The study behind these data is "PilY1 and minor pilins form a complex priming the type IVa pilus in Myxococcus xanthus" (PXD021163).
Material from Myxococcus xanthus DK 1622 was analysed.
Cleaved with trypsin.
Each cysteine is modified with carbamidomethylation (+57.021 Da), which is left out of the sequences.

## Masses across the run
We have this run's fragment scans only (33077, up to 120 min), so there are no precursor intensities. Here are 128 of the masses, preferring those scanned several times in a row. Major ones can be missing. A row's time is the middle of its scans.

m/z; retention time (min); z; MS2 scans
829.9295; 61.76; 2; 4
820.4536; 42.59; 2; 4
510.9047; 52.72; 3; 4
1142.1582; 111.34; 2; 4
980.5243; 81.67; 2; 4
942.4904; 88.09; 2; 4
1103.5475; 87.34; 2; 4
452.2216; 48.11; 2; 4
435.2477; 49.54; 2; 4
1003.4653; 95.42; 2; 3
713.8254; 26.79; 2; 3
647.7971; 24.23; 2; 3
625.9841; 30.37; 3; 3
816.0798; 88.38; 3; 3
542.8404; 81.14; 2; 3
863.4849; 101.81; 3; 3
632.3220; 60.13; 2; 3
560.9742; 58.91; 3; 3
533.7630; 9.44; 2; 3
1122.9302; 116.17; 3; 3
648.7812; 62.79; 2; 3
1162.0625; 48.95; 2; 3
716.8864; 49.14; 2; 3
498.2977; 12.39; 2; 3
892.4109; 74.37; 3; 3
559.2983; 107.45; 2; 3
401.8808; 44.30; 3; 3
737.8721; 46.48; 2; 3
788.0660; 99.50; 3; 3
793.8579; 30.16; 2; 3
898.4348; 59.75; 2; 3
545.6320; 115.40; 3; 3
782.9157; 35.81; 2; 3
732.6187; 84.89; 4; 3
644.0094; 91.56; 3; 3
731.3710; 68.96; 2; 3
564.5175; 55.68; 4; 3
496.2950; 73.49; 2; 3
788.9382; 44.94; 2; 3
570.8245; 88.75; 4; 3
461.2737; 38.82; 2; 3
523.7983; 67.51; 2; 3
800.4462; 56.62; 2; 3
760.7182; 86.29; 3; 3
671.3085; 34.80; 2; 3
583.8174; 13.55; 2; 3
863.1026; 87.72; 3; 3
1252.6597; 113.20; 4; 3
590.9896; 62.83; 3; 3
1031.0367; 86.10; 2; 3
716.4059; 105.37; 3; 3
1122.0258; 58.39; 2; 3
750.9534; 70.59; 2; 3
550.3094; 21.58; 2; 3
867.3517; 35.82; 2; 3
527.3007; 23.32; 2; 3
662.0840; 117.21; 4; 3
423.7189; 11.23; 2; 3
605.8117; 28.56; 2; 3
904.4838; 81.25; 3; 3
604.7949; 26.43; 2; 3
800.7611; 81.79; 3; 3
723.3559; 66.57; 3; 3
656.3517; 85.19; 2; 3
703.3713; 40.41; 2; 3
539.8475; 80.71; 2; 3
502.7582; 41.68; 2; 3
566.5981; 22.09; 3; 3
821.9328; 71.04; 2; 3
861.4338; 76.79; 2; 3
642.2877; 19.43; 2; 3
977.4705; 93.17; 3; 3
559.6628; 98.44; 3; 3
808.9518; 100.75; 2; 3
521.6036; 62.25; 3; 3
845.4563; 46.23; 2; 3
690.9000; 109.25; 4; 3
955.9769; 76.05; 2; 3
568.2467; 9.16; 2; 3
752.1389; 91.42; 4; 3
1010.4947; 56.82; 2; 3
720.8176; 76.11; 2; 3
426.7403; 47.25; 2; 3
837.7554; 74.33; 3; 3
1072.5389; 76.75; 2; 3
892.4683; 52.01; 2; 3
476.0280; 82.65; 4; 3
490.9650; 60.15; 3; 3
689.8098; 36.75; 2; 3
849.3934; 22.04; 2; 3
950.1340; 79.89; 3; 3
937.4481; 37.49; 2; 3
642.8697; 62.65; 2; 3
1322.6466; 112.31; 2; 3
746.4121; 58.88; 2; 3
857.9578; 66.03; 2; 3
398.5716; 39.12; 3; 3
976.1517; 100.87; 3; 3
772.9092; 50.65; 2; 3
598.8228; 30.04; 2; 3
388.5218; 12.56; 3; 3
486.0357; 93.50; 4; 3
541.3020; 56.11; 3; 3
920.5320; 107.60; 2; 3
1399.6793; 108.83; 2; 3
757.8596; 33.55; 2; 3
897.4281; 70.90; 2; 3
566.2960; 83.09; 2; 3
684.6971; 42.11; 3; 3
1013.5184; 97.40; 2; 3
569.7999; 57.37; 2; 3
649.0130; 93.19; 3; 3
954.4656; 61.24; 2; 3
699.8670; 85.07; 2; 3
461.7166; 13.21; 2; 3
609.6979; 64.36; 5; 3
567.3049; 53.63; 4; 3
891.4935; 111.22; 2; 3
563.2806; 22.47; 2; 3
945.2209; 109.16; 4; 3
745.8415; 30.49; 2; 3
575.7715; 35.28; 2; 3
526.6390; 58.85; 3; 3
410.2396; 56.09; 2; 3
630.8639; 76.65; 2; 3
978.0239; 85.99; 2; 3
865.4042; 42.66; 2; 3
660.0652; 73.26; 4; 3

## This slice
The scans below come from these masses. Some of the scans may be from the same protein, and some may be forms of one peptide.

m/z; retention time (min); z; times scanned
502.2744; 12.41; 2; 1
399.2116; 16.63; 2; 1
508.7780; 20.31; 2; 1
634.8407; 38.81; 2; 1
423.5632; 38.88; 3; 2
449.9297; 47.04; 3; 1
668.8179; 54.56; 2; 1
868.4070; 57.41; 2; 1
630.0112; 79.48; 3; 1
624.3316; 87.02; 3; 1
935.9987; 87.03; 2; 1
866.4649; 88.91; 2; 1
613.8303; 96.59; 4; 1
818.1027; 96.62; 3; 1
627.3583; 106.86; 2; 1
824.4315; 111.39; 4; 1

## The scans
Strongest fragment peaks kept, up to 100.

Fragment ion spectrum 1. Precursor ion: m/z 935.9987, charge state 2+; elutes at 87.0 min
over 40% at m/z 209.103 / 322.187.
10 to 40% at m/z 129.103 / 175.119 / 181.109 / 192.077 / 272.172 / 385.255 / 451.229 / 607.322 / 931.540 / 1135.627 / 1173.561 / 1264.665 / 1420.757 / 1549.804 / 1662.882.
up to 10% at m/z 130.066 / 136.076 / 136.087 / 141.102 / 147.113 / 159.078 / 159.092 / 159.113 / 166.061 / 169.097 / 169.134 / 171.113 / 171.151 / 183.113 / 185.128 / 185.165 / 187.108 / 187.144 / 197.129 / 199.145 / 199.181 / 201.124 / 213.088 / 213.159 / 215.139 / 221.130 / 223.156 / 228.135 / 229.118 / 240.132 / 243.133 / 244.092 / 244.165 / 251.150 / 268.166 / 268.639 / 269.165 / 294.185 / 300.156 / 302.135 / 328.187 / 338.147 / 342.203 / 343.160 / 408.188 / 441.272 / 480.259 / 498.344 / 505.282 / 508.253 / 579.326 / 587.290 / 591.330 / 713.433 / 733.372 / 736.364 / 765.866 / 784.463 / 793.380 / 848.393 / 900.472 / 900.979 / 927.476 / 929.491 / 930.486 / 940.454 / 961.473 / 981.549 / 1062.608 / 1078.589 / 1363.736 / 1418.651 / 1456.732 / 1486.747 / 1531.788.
Ions assigned: y1 = 175.119, y3 = 385.255, y4 = 498.344, y6 = 713.433, y7 = 784.463, y8 = 931.540, y9 = 1078.589, y10 = 1135.627, y11 = 1264.665, y12 = 1363.736, y13 = 1420.757, y14 = 1549.804, y15 = 1662.882, y16(2+) = 900.472, b2 = 209.103, b3 = 322.187, b4 = 451.229, b5 = 508.253, b6 = 607.322, b7 = 736.364, b8 = 793.380, b9 = 940.454, b14 = 1486.747, y14-18 = 1531.788, a2 = 181.109, a5 = 480.259, a6 = 579.326, p-17(2+) = 927.476, AS internal = 159.078, VE-28 internal = 201.124, IE-28 internal = 215.139, HI-28 internal = 223.156, VE internal = 229.118, IE internal = 243.133, HI internal = 251.150, IEG internal = 300.156, GVEG internal = 343.160
Top hit: AHIEGVEGFFASQLPLR (0.98)

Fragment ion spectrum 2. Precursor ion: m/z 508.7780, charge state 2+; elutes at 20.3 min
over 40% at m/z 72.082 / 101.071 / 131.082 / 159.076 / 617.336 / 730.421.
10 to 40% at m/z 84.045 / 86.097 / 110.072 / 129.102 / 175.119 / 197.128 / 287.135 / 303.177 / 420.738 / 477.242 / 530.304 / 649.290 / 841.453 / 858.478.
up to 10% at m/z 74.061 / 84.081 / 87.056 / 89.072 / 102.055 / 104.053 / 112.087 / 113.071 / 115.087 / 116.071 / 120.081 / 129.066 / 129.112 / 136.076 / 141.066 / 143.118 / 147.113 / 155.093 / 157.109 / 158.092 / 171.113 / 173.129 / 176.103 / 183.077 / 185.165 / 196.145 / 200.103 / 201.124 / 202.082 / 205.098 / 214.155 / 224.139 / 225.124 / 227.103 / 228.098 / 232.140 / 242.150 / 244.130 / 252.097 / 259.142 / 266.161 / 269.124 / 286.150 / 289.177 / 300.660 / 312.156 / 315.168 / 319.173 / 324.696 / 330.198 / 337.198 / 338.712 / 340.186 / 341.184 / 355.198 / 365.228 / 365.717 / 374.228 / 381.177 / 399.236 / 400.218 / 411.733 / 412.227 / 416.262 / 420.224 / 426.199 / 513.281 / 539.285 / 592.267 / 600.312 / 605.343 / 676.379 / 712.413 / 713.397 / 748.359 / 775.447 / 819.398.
Ions assigned: y1 = 175.119, y2 = 303.177, y3 = 416.262, y4 = 530.304, y5 = 617.336, y6 = 730.421, y6(2+) = 365.717, y7 = 858.478, b2 = 159.076, b3 = 287.135, b4 = 400.218, y1-18 = 157.109, y1-17 = 158.092, y2-17 = 286.150, y3-17 = 399.236, y4-17 = 513.281, y5-17 = 600.312, y5-17(2+) = 300.660, y6-18 = 712.413, y6-17 = 713.397, y7-17 = 841.453, y7-18(2+) = 420.738, b2-18 = 141.066, b3-18 = 269.124, a2 = 131.082, a3 = 259.142, LS-28 internal = 173.129, AQ internal = 200.103, LS internal = 201.124, SN internal = 202.082, QL-28 internal = 214.155, QL internal = 242.150, LSN internal = 315.168, immonium Q-17 = 84.045, immonium L/I = 86.097, immonium N = 87.056, immonium Q = 101.071, immonium R-17 = 112.087, immonium R = 129.112
Top hit: SAQLSNLQR (0.99)

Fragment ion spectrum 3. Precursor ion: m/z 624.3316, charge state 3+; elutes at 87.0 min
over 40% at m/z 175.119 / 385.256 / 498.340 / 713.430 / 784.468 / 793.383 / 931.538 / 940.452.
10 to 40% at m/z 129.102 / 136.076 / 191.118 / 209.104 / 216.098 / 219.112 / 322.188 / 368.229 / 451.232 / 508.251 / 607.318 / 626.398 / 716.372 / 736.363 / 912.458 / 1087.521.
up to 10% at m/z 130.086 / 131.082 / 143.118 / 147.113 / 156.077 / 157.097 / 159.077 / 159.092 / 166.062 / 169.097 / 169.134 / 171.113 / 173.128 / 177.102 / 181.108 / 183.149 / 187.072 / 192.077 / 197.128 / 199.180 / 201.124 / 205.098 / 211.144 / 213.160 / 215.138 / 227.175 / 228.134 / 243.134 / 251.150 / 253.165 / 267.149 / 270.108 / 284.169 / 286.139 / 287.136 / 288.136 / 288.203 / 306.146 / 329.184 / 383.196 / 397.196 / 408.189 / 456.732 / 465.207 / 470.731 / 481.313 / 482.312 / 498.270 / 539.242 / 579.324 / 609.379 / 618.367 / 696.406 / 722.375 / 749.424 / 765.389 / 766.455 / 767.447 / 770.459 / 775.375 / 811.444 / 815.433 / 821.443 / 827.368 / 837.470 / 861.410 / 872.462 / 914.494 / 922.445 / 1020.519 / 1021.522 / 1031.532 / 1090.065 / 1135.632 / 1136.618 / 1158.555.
The same neutral mass as scan 1, in a different charge state and at about the same time. The peaks in common include that scan's b9, y1, y3, y4, y6, y7, y8 and y10.
Ions assigned: y1 = 175.119, y2 = 288.203, y3 = 385.256, y4 = 498.340, y5 = 626.398, y6 = 713.430, y7 = 784.468, y8 = 931.538, y10 = 1135.632, b2 = 209.104, b3 = 322.188, b4 = 451.232, b5 = 508.251, b6 = 607.318, b7 = 736.363, b8 = 793.383, b8(2+) = 397.196, b9 = 940.452, b9(2+) = 470.731, b10 = 1087.521, b11 = 1158.555, y3-17 = 368.229, y4-17 = 481.313, y6-17 = 696.406, y7-18 = 766.455, y7-17 = 767.447, b8-18 = 775.375, b9-18 = 922.445, a2 = 181.108, a6 = 579.324, a8 = 765.389, a9 = 912.458, GV-28 internal = 129.102, AS-28 internal = 131.082, GV internal = 157.097, AS internal = 159.077, GF-28 internal = 177.102, LP-28 internal = 183.149, EG internal = 187.072, FA-28 internal = 191.118, GF internal = 205.098, LP internal = 211.144, IE-28 internal = 215.138, SQ internal = 216.098, FA internal = 219.112, IE internal = 243.134, HI internal = 251.150, EGV internal = 286.139, ASQ internal = 287.136, FAS-18 internal = 288.136, FAS internal = 306.146, SQL internal = 329.184
Top hit: AHIEGVEGFFASQLPLR (0.99)

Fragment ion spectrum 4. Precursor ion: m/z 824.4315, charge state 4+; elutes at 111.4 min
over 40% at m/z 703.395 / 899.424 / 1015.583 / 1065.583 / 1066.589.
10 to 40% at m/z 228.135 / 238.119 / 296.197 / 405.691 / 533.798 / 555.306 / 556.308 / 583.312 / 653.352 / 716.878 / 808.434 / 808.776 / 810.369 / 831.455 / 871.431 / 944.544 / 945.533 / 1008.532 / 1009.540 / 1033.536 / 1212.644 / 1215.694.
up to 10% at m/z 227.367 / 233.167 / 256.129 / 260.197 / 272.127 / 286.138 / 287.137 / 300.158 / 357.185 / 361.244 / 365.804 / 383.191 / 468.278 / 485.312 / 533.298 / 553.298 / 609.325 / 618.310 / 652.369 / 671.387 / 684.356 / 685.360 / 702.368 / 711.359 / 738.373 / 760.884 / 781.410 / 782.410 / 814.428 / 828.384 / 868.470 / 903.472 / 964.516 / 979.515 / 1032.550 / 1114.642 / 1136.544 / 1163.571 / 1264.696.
Ions assigned: y2 = 260.197, y3 = 361.244, y7 = 703.395, y8 = 831.455, y9 = 944.544, y10 = 1015.583, y11 = 1114.642, y12 = 1215.694, b3 = 357.185, b8 = 828.384, b9 = 899.424, y8-17 = 814.428, b8-18 = 810.369, b8-18(2+) = 405.691, b12-18 = 1136.544, b13-18(2+) = 618.310, a9 = 871.431, PAS-18 internal = 238.119, PAS internal = 256.129, GDL internal = 286.138, PGTVLD internal = 583.312
Top hit: RAEPASESAPGTVLDIEGDALTVALQGGDLTLK (0.90)
Probable co-eluting peptide: LNPDIVLDGAPVVVPTALQPWPR/3 at m/z 823.13, with b2 = 228.135, b5 = 553.298, y4 = 555.306, b6 = 652.369, b10 = 1008.532, y9 = 1065.583

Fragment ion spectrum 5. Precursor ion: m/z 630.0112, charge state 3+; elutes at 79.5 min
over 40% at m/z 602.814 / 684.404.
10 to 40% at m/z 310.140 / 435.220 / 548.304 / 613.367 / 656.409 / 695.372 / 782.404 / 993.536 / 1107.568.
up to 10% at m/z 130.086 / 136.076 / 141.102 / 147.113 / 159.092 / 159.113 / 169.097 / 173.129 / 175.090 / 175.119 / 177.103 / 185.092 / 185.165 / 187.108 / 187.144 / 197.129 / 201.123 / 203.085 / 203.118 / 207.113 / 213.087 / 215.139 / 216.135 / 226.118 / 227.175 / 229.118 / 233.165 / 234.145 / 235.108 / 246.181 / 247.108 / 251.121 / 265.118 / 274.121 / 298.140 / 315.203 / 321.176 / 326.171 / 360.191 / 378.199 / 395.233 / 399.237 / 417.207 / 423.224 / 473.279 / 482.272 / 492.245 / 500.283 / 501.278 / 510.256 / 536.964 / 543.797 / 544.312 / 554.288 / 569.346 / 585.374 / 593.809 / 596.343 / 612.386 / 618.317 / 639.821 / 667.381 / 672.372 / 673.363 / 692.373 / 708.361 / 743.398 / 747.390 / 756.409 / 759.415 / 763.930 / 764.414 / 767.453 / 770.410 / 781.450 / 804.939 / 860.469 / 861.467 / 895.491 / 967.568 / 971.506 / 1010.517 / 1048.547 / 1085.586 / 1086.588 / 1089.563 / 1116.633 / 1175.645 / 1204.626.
Ions assigned: y1 = 147.113, y2 = 234.145, y3 = 321.176, y4 = 378.199, y5 = 435.220, y6 = 548.304, y7 = 695.372, y8 = 782.404, y9 = 895.491, y10 = 1010.517, y11 = 1107.568, y11(2+) = 554.288, y12 = 1204.626, y12(2+) = 602.814, b3 = 399.237, b4 = 500.283, b5 = 613.367, b6 = 684.404, b7 = 781.450, b9 = 993.536, y1-17 = 130.086, y2-18 = 216.135, y4-18 = 360.191, y5-18 = 417.207, y11-18 = 1089.563, y12-18(2+) = 593.809, b4-18 = 482.272, b5-17 = 596.343, b6-17 = 667.381, b11-18 = 1175.645, a5 = 585.374, a6 = 656.409, AP-28 internal = 141.102, AP internal = 169.097, LS-28 internal = 173.129, PD-28 internal = 185.092, TL-28 internal = 187.144, TL-18 internal = 197.129, LS internal = 201.123, SF-28 internal = 207.113, PD internal = 213.087, TL internal = 215.139, DL internal = 229.118, SF internal = 235.108, PPD internal = 310.140, PDL internal = 326.171, PPDL internal = 423.224, PPDLS internal = 510.256
Top hit: RLETLAPPDLSFLGGSSK (0.99)

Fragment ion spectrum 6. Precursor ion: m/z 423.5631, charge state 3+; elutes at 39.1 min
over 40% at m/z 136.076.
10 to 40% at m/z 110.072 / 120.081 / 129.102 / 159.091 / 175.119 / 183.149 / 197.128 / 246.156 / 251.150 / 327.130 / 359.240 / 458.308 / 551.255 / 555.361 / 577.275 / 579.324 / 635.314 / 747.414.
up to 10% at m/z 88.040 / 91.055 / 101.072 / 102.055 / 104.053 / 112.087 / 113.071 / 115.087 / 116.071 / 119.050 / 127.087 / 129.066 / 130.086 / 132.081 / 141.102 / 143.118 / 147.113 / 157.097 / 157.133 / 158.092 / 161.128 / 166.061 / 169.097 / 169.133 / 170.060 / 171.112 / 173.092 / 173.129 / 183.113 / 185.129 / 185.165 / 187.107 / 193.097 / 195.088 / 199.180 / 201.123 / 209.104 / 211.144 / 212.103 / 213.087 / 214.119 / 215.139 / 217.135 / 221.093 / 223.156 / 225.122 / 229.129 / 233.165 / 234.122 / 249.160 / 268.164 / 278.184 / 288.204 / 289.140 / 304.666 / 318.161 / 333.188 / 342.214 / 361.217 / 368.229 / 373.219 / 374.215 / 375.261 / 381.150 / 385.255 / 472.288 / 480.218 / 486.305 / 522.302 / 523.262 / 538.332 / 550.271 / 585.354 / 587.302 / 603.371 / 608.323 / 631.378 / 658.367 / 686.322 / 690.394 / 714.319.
Ions assigned: y1 = 175.119, y2 = 288.204, y3 = 359.240, y4 = 458.308, y5 = 555.361, y5(2+) = 278.184, b2 = 195.088, b4 = 381.150, b5 = 480.218, b6 = 551.255, b7 = 714.319, y1-17 = 158.092, y3-17 = 342.214, y5-17 = 538.332, a6 = 523.262, a7 = 686.322, PVA internal = 268.164, immonium E = 102.055, immonium H = 110.072, immonium R-17 = 112.087, immonium Y = 136.076
Top hit: HGGEVAYPVALR (0.99)

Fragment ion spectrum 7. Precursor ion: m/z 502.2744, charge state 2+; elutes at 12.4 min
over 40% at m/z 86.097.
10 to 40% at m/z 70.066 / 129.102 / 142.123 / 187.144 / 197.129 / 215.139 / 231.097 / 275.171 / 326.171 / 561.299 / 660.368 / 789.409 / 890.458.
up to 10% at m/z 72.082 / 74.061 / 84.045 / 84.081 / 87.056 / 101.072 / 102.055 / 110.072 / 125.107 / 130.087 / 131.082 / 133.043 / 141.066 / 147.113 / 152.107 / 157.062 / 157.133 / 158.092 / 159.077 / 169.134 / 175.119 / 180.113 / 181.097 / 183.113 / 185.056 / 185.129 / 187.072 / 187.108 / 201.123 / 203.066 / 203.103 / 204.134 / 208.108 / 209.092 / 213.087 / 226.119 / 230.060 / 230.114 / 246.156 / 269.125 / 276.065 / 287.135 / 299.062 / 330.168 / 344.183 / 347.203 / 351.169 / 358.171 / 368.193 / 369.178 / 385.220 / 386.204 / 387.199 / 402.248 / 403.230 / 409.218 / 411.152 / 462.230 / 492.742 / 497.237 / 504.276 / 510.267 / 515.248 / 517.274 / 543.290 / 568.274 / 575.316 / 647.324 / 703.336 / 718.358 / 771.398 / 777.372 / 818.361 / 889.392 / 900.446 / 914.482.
Ions assigned: y1 = 147.113, y2 = 204.134, y3 = 275.171, y4 = 403.230, y5 = 504.276, y6 = 561.299, y7 = 660.368, y8 = 789.409, y9 = 890.458, b2 = 215.139, b3 = 344.183, y1-18 = 129.102, y1-17 = 130.087, y2-17 = 187.108, y4-18 = 385.220, y4-17 = 386.204, y6-18 = 543.290, y8-18 = 771.398, b2-18 = 197.129, b3-18 = 326.171, a2 = 187.144, GT-28 internal = 131.082, GT-18 internal = 141.066, GT internal = 159.077, TE-28 internal = 203.103, TE-18 internal = 213.087, TQ internal = 230.114, TE internal = 231.097, GTQ-18 internal = 269.125, GTQ internal = 287.135, TEV internal = 330.168, GTQA internal = 358.171, immonium V = 72.082, immonium T = 74.061, immonium E-18 = 84.045, immonium K-17 = 84.081, immonium L/I = 86.097, immonium Q = 101.072, immonium E = 102.055
Top hit: LTEVGTQAGK (0.99)
Probable co-eluting peptide: QPSDLDTAR/2 at m/z 501.75, with y1 = 175.119, b2 = 226.119, y2 = 246.156, y3 = 347.203, y4 = 462.230, y5 = 575.316, y7 = 777.372

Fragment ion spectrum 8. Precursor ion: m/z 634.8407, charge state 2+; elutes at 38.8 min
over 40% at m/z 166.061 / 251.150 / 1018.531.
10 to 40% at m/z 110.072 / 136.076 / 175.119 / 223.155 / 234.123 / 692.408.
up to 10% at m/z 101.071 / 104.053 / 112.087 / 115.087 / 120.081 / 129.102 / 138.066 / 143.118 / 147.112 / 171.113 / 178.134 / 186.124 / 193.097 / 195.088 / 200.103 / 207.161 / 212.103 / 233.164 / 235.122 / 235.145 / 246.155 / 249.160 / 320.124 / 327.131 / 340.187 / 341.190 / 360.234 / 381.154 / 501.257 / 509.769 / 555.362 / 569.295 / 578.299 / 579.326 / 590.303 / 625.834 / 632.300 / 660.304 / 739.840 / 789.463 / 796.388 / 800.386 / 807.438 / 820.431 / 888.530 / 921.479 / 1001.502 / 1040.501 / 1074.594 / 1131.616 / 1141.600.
Ions assigned: y1 = 175.119, y2 = 246.155, y5 = 579.326, y6 = 692.408, y7 = 807.438, y8 = 921.479, y9 = 1018.531, y9(2+) = 509.769, y10(2+) = 578.299, b2 = 251.150, y9-17 = 1001.502, y9-17(2+) = 501.257, y10-18(2+) = 569.295, a2 = 223.155, p-18(2+) = 625.834, LG-28 internal = 143.118, LG internal = 171.113, PN internal = 212.103, PND internal = 327.131, immonium H = 110.072, immonium R-17 = 112.087, immonium Y = 136.076
Top hit: LHPNDLGYIAR (0.90)
Probable co-eluting peptide: HGGEVAYPVALR/2 at m/z 634.84, with b2 = 195.088, b4 = 381.154, y5 = 555.362, y7 = 789.463, y8 = 888.530, y10 = 1074.594, y11 = 1131.616

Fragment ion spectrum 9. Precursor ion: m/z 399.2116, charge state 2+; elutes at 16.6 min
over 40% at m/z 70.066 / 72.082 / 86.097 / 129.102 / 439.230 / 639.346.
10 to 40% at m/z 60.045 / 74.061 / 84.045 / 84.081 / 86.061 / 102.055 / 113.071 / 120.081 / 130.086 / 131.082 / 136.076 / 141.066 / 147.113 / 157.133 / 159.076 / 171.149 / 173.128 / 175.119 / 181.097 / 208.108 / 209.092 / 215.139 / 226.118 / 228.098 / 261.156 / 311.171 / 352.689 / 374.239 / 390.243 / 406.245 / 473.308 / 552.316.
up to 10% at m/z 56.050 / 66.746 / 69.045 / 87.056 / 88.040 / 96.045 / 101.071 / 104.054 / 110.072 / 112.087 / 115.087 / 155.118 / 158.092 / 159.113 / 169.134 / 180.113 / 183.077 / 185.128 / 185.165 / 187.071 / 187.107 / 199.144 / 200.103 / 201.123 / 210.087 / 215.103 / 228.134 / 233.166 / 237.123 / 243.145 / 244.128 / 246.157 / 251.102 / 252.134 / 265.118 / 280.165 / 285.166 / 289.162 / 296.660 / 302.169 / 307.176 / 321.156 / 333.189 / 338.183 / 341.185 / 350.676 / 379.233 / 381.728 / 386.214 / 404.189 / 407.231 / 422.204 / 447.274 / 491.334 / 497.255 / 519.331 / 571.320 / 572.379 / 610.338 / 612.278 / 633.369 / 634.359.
Ions assigned: y1 = 175.119, y2 = 338.183, y3 = 439.230, y4 = 552.316, y5 = 639.346, b2 = 159.076, y1-17 = 158.092, y2-17 = 321.156, y3-17 = 422.204, y5-18(2+) = 311.171, b2-18 = 141.066, b3-18 = 228.098, b4-18 = 341.185, a2 = 131.082, TSL internal = 302.169, immonium S = 60.045, immonium T = 74.061, immonium L/I = 86.097, immonium R-17 = 112.087, immonium Y = 136.076
Top hit: GTSLTYR (0.99)

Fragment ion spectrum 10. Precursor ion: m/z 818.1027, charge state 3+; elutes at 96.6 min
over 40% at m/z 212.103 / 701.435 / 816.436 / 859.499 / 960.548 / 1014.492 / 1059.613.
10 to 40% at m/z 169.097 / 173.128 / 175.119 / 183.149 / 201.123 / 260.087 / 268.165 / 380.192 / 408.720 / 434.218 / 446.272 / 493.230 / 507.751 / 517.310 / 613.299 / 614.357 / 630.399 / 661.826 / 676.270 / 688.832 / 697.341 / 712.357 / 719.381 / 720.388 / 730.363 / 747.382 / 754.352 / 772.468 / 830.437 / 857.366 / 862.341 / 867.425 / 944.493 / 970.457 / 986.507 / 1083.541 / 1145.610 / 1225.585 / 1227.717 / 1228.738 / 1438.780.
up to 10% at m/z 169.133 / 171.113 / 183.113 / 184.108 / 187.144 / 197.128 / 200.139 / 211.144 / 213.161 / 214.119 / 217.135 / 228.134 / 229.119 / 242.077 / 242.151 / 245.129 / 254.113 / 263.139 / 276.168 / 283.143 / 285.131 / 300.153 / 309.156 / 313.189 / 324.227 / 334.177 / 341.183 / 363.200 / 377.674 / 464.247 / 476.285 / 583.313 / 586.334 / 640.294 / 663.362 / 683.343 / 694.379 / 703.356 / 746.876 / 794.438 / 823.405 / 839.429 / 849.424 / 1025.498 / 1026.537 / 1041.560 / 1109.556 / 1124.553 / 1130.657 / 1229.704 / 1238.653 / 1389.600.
Ions assigned: y1 = 175.119, y2 = 276.168, y4 = 446.272, y5 = 517.310, y6 = 630.399, y7 = 701.435, y8 = 772.468, y9 = 859.499, y10 = 960.548, y11 = 1059.613, y12 = 1130.657, y13 = 1227.717, y13(2+) = 614.357, y15 = 1438.780, b2 = 285.131, b4 = 493.230, b5 = 640.294, b7 = 754.352, b7(2+) = 377.674, b8 = 867.425, b8(2+) = 434.218, b9 = 1014.492, b9(2+) = 507.751, b11 = 1225.585, b11(2+) = 613.299, b12(2+) = 661.826, b13(2+) = 697.341, b14(2+) = 746.876, b8-18 = 849.424, b13-17(2+) = 688.832, a8 = 839.429, PA internal = 169.097, GL internal = 171.113, VT-28 internal = 173.128, VT-18 internal = 183.113, PN-28 internal = 184.108, VT internal = 201.123, PN internal = 212.103, FP-28 internal = 217.135, GGL internal = 228.134, AAV internal = 242.151, FP internal = 245.129, PAV internal = 268.165, PNP internal = 309.156, PNPA internal = 380.192
Top hit: HFHAFGGLFPNPAVTSAALAAVTR (0.99)
Probable co-eluting peptide: GSDMTYGEYGLMSLQPGWITSR/3 at m/z 817.05, with b3 = 260.087, y3 = 363.200, y4 = 476.285, y6 = 719.381, y7 = 816.436, y8 = 944.493

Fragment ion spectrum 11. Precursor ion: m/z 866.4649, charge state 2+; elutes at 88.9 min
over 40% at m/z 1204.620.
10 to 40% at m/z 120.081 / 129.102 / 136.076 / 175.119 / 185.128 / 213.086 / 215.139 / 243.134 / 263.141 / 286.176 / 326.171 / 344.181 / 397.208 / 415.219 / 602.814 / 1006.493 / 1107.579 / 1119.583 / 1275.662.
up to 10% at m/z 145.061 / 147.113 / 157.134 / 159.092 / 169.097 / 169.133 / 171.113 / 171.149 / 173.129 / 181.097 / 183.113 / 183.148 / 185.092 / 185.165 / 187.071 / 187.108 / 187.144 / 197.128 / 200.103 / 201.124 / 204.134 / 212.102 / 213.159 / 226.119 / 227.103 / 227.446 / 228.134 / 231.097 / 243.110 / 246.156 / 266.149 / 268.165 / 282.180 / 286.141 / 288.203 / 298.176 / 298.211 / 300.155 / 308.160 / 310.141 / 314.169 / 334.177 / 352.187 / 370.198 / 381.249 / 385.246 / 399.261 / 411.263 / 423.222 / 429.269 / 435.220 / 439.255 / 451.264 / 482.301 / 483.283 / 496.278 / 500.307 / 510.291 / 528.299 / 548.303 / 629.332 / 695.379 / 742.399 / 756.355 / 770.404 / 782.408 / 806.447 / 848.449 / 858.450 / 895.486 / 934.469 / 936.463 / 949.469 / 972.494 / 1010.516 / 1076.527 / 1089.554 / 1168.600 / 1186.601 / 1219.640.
Relative to scan 5, this peptide measures about 156.10 Da lighter. Recurring here: scan 5's y6, y7, y8, y9, y10, y11, y12 and y12(2+). Moved by the same mass: that scan's b3 to 243.134 (b2 here), b4 to 344.181 (b3 here), b6 to 528.299 (b5 here).
Ions assigned: y1 = 147.113, y5 = 435.220, y6 = 548.303, y7 = 695.379, y8 = 782.408, y9 = 895.486, y10 = 1010.516, y11 = 1107.579, y12 = 1204.620, y12(2+) = 602.814, y13 = 1275.662, b2 = 243.134, b3 = 344.181, b5 = 528.299, y1-18 = 129.102, y11-18 = 1089.554, y12-18 = 1186.601, y13-18(2+) = 629.332, b3-18 = 326.171, b4-18 = 439.255, b5-18 = 510.291, a2 = 215.139, a5 = 500.307, GS internal = 145.061, LA-28 internal = 157.134, AP internal = 169.097, LG internal = 171.113, LS-28 internal = 173.129, LS-18 internal = 183.113, PD-28 internal = 185.092, LA internal = 185.128, LS internal = 201.124, PD internal = 213.086, LGG internal = 228.134, ET internal = 231.097, APP internal = 266.149, TLA-18 internal = 268.165, LAP internal = 282.180, TLA internal = 286.176, PPD internal = 310.141, ETLA internal = 415.219, PPDL internal = 423.222, immonium F = 120.081
Top hit: LETLAPPDLSFLGGSSK (0.99)

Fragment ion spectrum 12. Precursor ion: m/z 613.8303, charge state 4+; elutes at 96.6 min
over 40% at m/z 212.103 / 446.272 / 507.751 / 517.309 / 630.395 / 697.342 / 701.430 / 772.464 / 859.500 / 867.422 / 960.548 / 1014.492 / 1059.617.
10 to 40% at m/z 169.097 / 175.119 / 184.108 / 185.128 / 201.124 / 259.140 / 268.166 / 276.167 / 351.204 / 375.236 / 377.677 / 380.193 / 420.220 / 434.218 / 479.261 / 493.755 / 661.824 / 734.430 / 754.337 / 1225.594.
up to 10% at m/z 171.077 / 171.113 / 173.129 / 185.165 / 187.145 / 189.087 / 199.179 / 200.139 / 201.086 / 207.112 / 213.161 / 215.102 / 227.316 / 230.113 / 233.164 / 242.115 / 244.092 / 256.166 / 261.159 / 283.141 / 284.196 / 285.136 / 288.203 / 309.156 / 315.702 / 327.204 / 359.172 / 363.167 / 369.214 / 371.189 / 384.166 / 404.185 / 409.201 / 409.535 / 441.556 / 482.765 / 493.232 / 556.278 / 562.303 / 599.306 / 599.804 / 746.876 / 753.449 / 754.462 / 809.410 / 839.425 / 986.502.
Same neutral mass as scan 10, at another charge and at about the same time. The peaks in common include scan 10's y4, y5, y6, y7, y8, y9, y10 and y11.
Ions assigned: y1 = 175.119, y2 = 276.167, y3 = 375.236, y4 = 446.272, y5 = 517.309, y6 = 630.395, y6(2+) = 315.702, y7 = 701.430, y8 = 772.464, y9 = 859.500, y10 = 960.548, y11 = 1059.617, b2 = 285.136, b4 = 493.232, b7 = 754.337, b7(2+) = 377.677, b8 = 867.422, b8(2+) = 434.218, b9 = 1014.492, b9(2+) = 507.751, b10(2+) = 556.278, b10(3+) = 371.189, b11 = 1225.594, b11(3+) = 409.201, b12(2+) = 661.824, b12(3+) = 441.556, b13(2+) = 697.342, b14(2+) = 746.876, y2-17 = 259.140, y8-18 = 754.462, b3-18 = 404.185, a9 = 986.502, PA internal = 169.097, TS-18 internal = 171.077, GL internal = 171.113, VT-28 internal = 173.129, PN-28 internal = 184.108, AL internal = 185.128, TS internal = 189.087, VT internal = 201.124, PN internal = 212.103, SAA internal = 230.113, LF-28 internal = 233.164, AAL internal = 256.166, LF internal = 261.159, PAV internal = 268.166, NPA internal = 283.141, PNP internal = 309.156, AALA internal = 327.204, FPN internal = 359.172, PAVT internal = 369.214, PNPA internal = 380.193, PNPAV internal = 479.261
Top hit: HFHAFGGLFPNPAVTSAALAAVTR (0.99)

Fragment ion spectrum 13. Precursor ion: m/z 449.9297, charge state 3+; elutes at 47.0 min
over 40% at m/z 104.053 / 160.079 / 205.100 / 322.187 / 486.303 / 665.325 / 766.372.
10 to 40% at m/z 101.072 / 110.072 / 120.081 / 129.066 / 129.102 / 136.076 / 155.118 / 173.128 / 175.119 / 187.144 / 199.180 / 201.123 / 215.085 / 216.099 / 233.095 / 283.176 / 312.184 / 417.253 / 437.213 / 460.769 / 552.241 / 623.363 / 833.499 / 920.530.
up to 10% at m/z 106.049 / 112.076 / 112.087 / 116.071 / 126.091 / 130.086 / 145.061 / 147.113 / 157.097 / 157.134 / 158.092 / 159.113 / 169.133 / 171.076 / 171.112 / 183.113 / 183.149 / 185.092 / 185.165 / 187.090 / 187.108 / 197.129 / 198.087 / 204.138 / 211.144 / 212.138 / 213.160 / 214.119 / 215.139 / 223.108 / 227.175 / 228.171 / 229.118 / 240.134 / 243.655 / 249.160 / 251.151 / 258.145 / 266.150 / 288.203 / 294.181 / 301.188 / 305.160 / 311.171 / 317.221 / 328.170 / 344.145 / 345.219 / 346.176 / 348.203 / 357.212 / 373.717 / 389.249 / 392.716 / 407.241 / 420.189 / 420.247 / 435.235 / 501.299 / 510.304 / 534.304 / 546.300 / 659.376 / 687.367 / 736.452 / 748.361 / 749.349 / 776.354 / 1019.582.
Ions assigned: y1 = 175.119, y2 = 288.203, y3 = 389.249, y4 = 486.303, y4(2+) = 243.655, y5 = 623.363, y5(2+) = 312.184, y6 = 736.452, y7 = 833.499, y7(2+) = 417.253, y8 = 920.530, y8(2+) = 460.769, y9(2+) = 510.304, y11(3+) = 407.241, b2 = 129.066, b3 = 216.099, y1-17 = 158.092, y9-18(2+) = 501.299, b3-18 = 198.087, b4-18 = 311.171, a2 = 101.072, GSL-18 internal = 240.134, GSL internal = 258.145, PLH internal = 348.203, GSLV internal = 357.212, SPLH internal = 435.235, PLHPT internal = 546.300, immonium H = 110.072, immonium R-17 = 112.087
Top hit: AGSLVSPLHPTLR (0.99)

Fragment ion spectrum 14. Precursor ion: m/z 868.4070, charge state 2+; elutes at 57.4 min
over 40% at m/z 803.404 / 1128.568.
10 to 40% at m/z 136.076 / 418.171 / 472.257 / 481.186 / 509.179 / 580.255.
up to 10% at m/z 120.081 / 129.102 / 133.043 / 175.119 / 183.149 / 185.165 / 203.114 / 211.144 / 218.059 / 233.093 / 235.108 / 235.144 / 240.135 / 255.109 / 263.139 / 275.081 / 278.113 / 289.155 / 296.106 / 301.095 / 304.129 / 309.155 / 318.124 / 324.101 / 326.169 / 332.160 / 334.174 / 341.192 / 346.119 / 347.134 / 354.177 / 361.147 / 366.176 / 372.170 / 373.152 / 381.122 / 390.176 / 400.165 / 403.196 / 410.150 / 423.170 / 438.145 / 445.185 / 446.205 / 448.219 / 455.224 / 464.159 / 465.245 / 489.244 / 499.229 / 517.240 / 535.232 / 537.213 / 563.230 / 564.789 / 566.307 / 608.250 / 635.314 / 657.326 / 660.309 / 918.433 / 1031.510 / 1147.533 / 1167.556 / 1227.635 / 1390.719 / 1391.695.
Ions assigned: y1 = 175.119, y4 = 472.257, y5 = 635.314, y7 = 803.404, y8 = 918.433, y9 = 1031.510, y10 = 1128.568, y10(2+) = 564.789, y11 = 1227.635, y12 = 1390.719, b4 = 346.119, b5 = 509.179, b6 = 608.250, y4-17 = 455.224, a4 = 318.124, a5 = 481.186, a6 = 580.255, PL-28 internal = 183.149, PL internal = 211.144, GC internal = 218.059, AY internal = 235.108, YV-28 internal = 235.144, YV internal = 263.139, GGC internal = 275.081, CY-28 internal = 296.106, CY internal = 324.101, PLD internal = 326.169, PAY internal = 332.160, GCY internal = 381.122, AYPA internal = 403.196, CYV internal = 423.170, GGCY internal = 438.145, PLDPAY internal = 657.326, immonium C(cam) = 133.043, immonium Y = 136.076
Top hit: AGGCYVPLDPAYPAER (0.99)

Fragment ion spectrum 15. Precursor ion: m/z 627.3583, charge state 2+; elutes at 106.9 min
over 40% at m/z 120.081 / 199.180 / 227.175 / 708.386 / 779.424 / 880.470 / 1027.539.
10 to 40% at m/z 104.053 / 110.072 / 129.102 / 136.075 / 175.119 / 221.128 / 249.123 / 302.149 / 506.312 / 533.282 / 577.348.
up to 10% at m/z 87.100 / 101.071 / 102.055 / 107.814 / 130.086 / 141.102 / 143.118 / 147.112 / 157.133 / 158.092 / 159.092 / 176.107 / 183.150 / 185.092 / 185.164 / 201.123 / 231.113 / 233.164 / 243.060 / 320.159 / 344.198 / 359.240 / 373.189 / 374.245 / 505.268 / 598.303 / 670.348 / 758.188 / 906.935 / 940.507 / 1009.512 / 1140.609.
Ions assigned: y1 = 175.119, y3 = 359.240, y4 = 506.312, y5 = 577.348, y6 = 708.386, y7 = 779.424, y8 = 880.470, y9 = 1027.539, b2 = 227.175, b3 = 374.245, y1-17 = 158.092, y9-18(2+) = 505.268, a2 = 199.180, FT-28 internal = 221.128, FT-18 internal = 231.113, FT internal = 249.123, FTA-18 internal = 302.149, FTA internal = 320.159, immonium M = 104.053, immonium F = 120.081
Top hit: LLFTAMAFLAR (0.99)

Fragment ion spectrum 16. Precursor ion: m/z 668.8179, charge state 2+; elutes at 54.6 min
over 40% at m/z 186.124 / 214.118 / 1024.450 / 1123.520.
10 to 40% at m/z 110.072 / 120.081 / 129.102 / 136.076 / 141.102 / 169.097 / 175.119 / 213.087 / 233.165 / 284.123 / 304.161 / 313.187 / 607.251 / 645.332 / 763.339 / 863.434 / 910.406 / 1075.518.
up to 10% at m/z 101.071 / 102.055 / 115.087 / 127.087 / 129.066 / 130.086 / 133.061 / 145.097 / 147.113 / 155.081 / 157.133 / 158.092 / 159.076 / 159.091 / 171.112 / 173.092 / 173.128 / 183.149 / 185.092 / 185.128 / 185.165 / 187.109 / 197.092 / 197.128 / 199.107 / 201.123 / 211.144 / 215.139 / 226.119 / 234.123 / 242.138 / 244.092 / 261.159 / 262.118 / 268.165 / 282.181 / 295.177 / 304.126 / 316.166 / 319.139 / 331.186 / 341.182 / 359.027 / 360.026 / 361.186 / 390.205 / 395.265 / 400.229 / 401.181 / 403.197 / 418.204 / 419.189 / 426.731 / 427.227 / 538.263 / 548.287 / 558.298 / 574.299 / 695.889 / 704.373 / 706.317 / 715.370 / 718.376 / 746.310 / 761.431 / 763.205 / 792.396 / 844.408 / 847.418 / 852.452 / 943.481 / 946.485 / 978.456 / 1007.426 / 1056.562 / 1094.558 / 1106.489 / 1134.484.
Ions assigned: y1 = 175.119, y2 = 304.161, y3 = 419.189, y5 = 607.251, y6 = 706.317, y7 = 763.339, y8 = 910.406, y9 = 1024.450, y10 = 1123.520, b2 = 214.118, b3 = 313.187, b4 = 427.227, b5 = 574.299, y1-17 = 158.092, y3-18 = 401.181, y7-17 = 746.310, y9-17 = 1007.426, y10-17 = 1106.489, b2-17 = 197.092, b3-18 = 295.177, a2 = 186.124, NF-28 internal = 234.123, NF internal = 262.118, NFG internal = 319.139, VNF internal = 361.186, immonium E = 102.055, immonium F = 120.081
Top hit: NVVNFGVGMDER (0.99)
Probable co-eluting peptide: FIPDAFSGTPGAR/2 at m/z 668.34, with b2 = 261.159, y4 = 400.229, y6 = 558.298, y7 = 645.332, y8 = 792.396, y9 = 863.434, y11 = 1075.518

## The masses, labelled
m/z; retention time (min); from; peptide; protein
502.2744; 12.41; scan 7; LTEVGTQAGK; Non-ribosomal peptide synthetase (Q1D8L0)
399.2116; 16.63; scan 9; GTSLTYR; Non-ribosomal peptide synthetase (Q1D8L0)
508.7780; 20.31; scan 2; SAQLSNLQR; Non-ribosomal peptide synthetase (Q1D8L0)
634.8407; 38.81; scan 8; LHPNDLGYIAR; alkK
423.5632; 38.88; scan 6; HGGEVAYPVALR; Non-ribosomal peptide synthetase (Q1D8L0)
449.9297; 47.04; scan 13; AGSLVSPLHPTLR; Non-ribosomal peptide synthetase (Q1D8L0)
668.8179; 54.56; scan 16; NVVNFGVGMDER; Non-ribosomal peptide synthetase (Q1D8L0)
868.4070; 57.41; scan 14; AGGCYVPLDPAYPAER; Non-ribosomal peptide synthetase (Q1D8L0)
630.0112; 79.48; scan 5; RLETLAPPDLSFLGGSSK; Non-ribosomal peptide synthetase (Q1D8L0)
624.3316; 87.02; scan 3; AHIEGVEGFFASQLPLR; Non-ribosomal peptide synthetase (Q1D8L0)
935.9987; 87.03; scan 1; AHIEGVEGFFASQLPLR; Non-ribosomal peptide synthetase (Q1D8L0)
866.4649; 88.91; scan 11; LETLAPPDLSFLGGSSK; Non-ribosomal peptide synthetase (Q1D8L0)
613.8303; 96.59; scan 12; HFHAFGGLFPNPAVTSAALAAVTR; Non-ribosomal peptide synthetase (Q1D8L0)
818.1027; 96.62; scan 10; HFHAFGGLFPNPAVTSAALAAVTR; Non-ribosomal peptide synthetase (Q1D8L0)
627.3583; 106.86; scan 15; LLFTAMAFLAR; Non-ribosomal peptide synthetase (Q1D8L0)
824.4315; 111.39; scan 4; RAEPASESAPGTVLDIEGDALTVALQGGDLTLK; Non-ribosomal peptide synthetase (Q1D8L0)

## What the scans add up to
- Scans 1, 2, 3, 4, 5, 6, 7, 9, 10, 11, 12, 13, 14, 15 and 16: 13 peptides of Non-ribosomal peptide synthetase (MXAN_2796, Q1D8L0). These scans cover residues 248-280, 318-327, 335-352, 380-390, 408-424, 461-481, 592-598, 642-657, 735-746, 842-865 and 871-883 of its 1555 residues.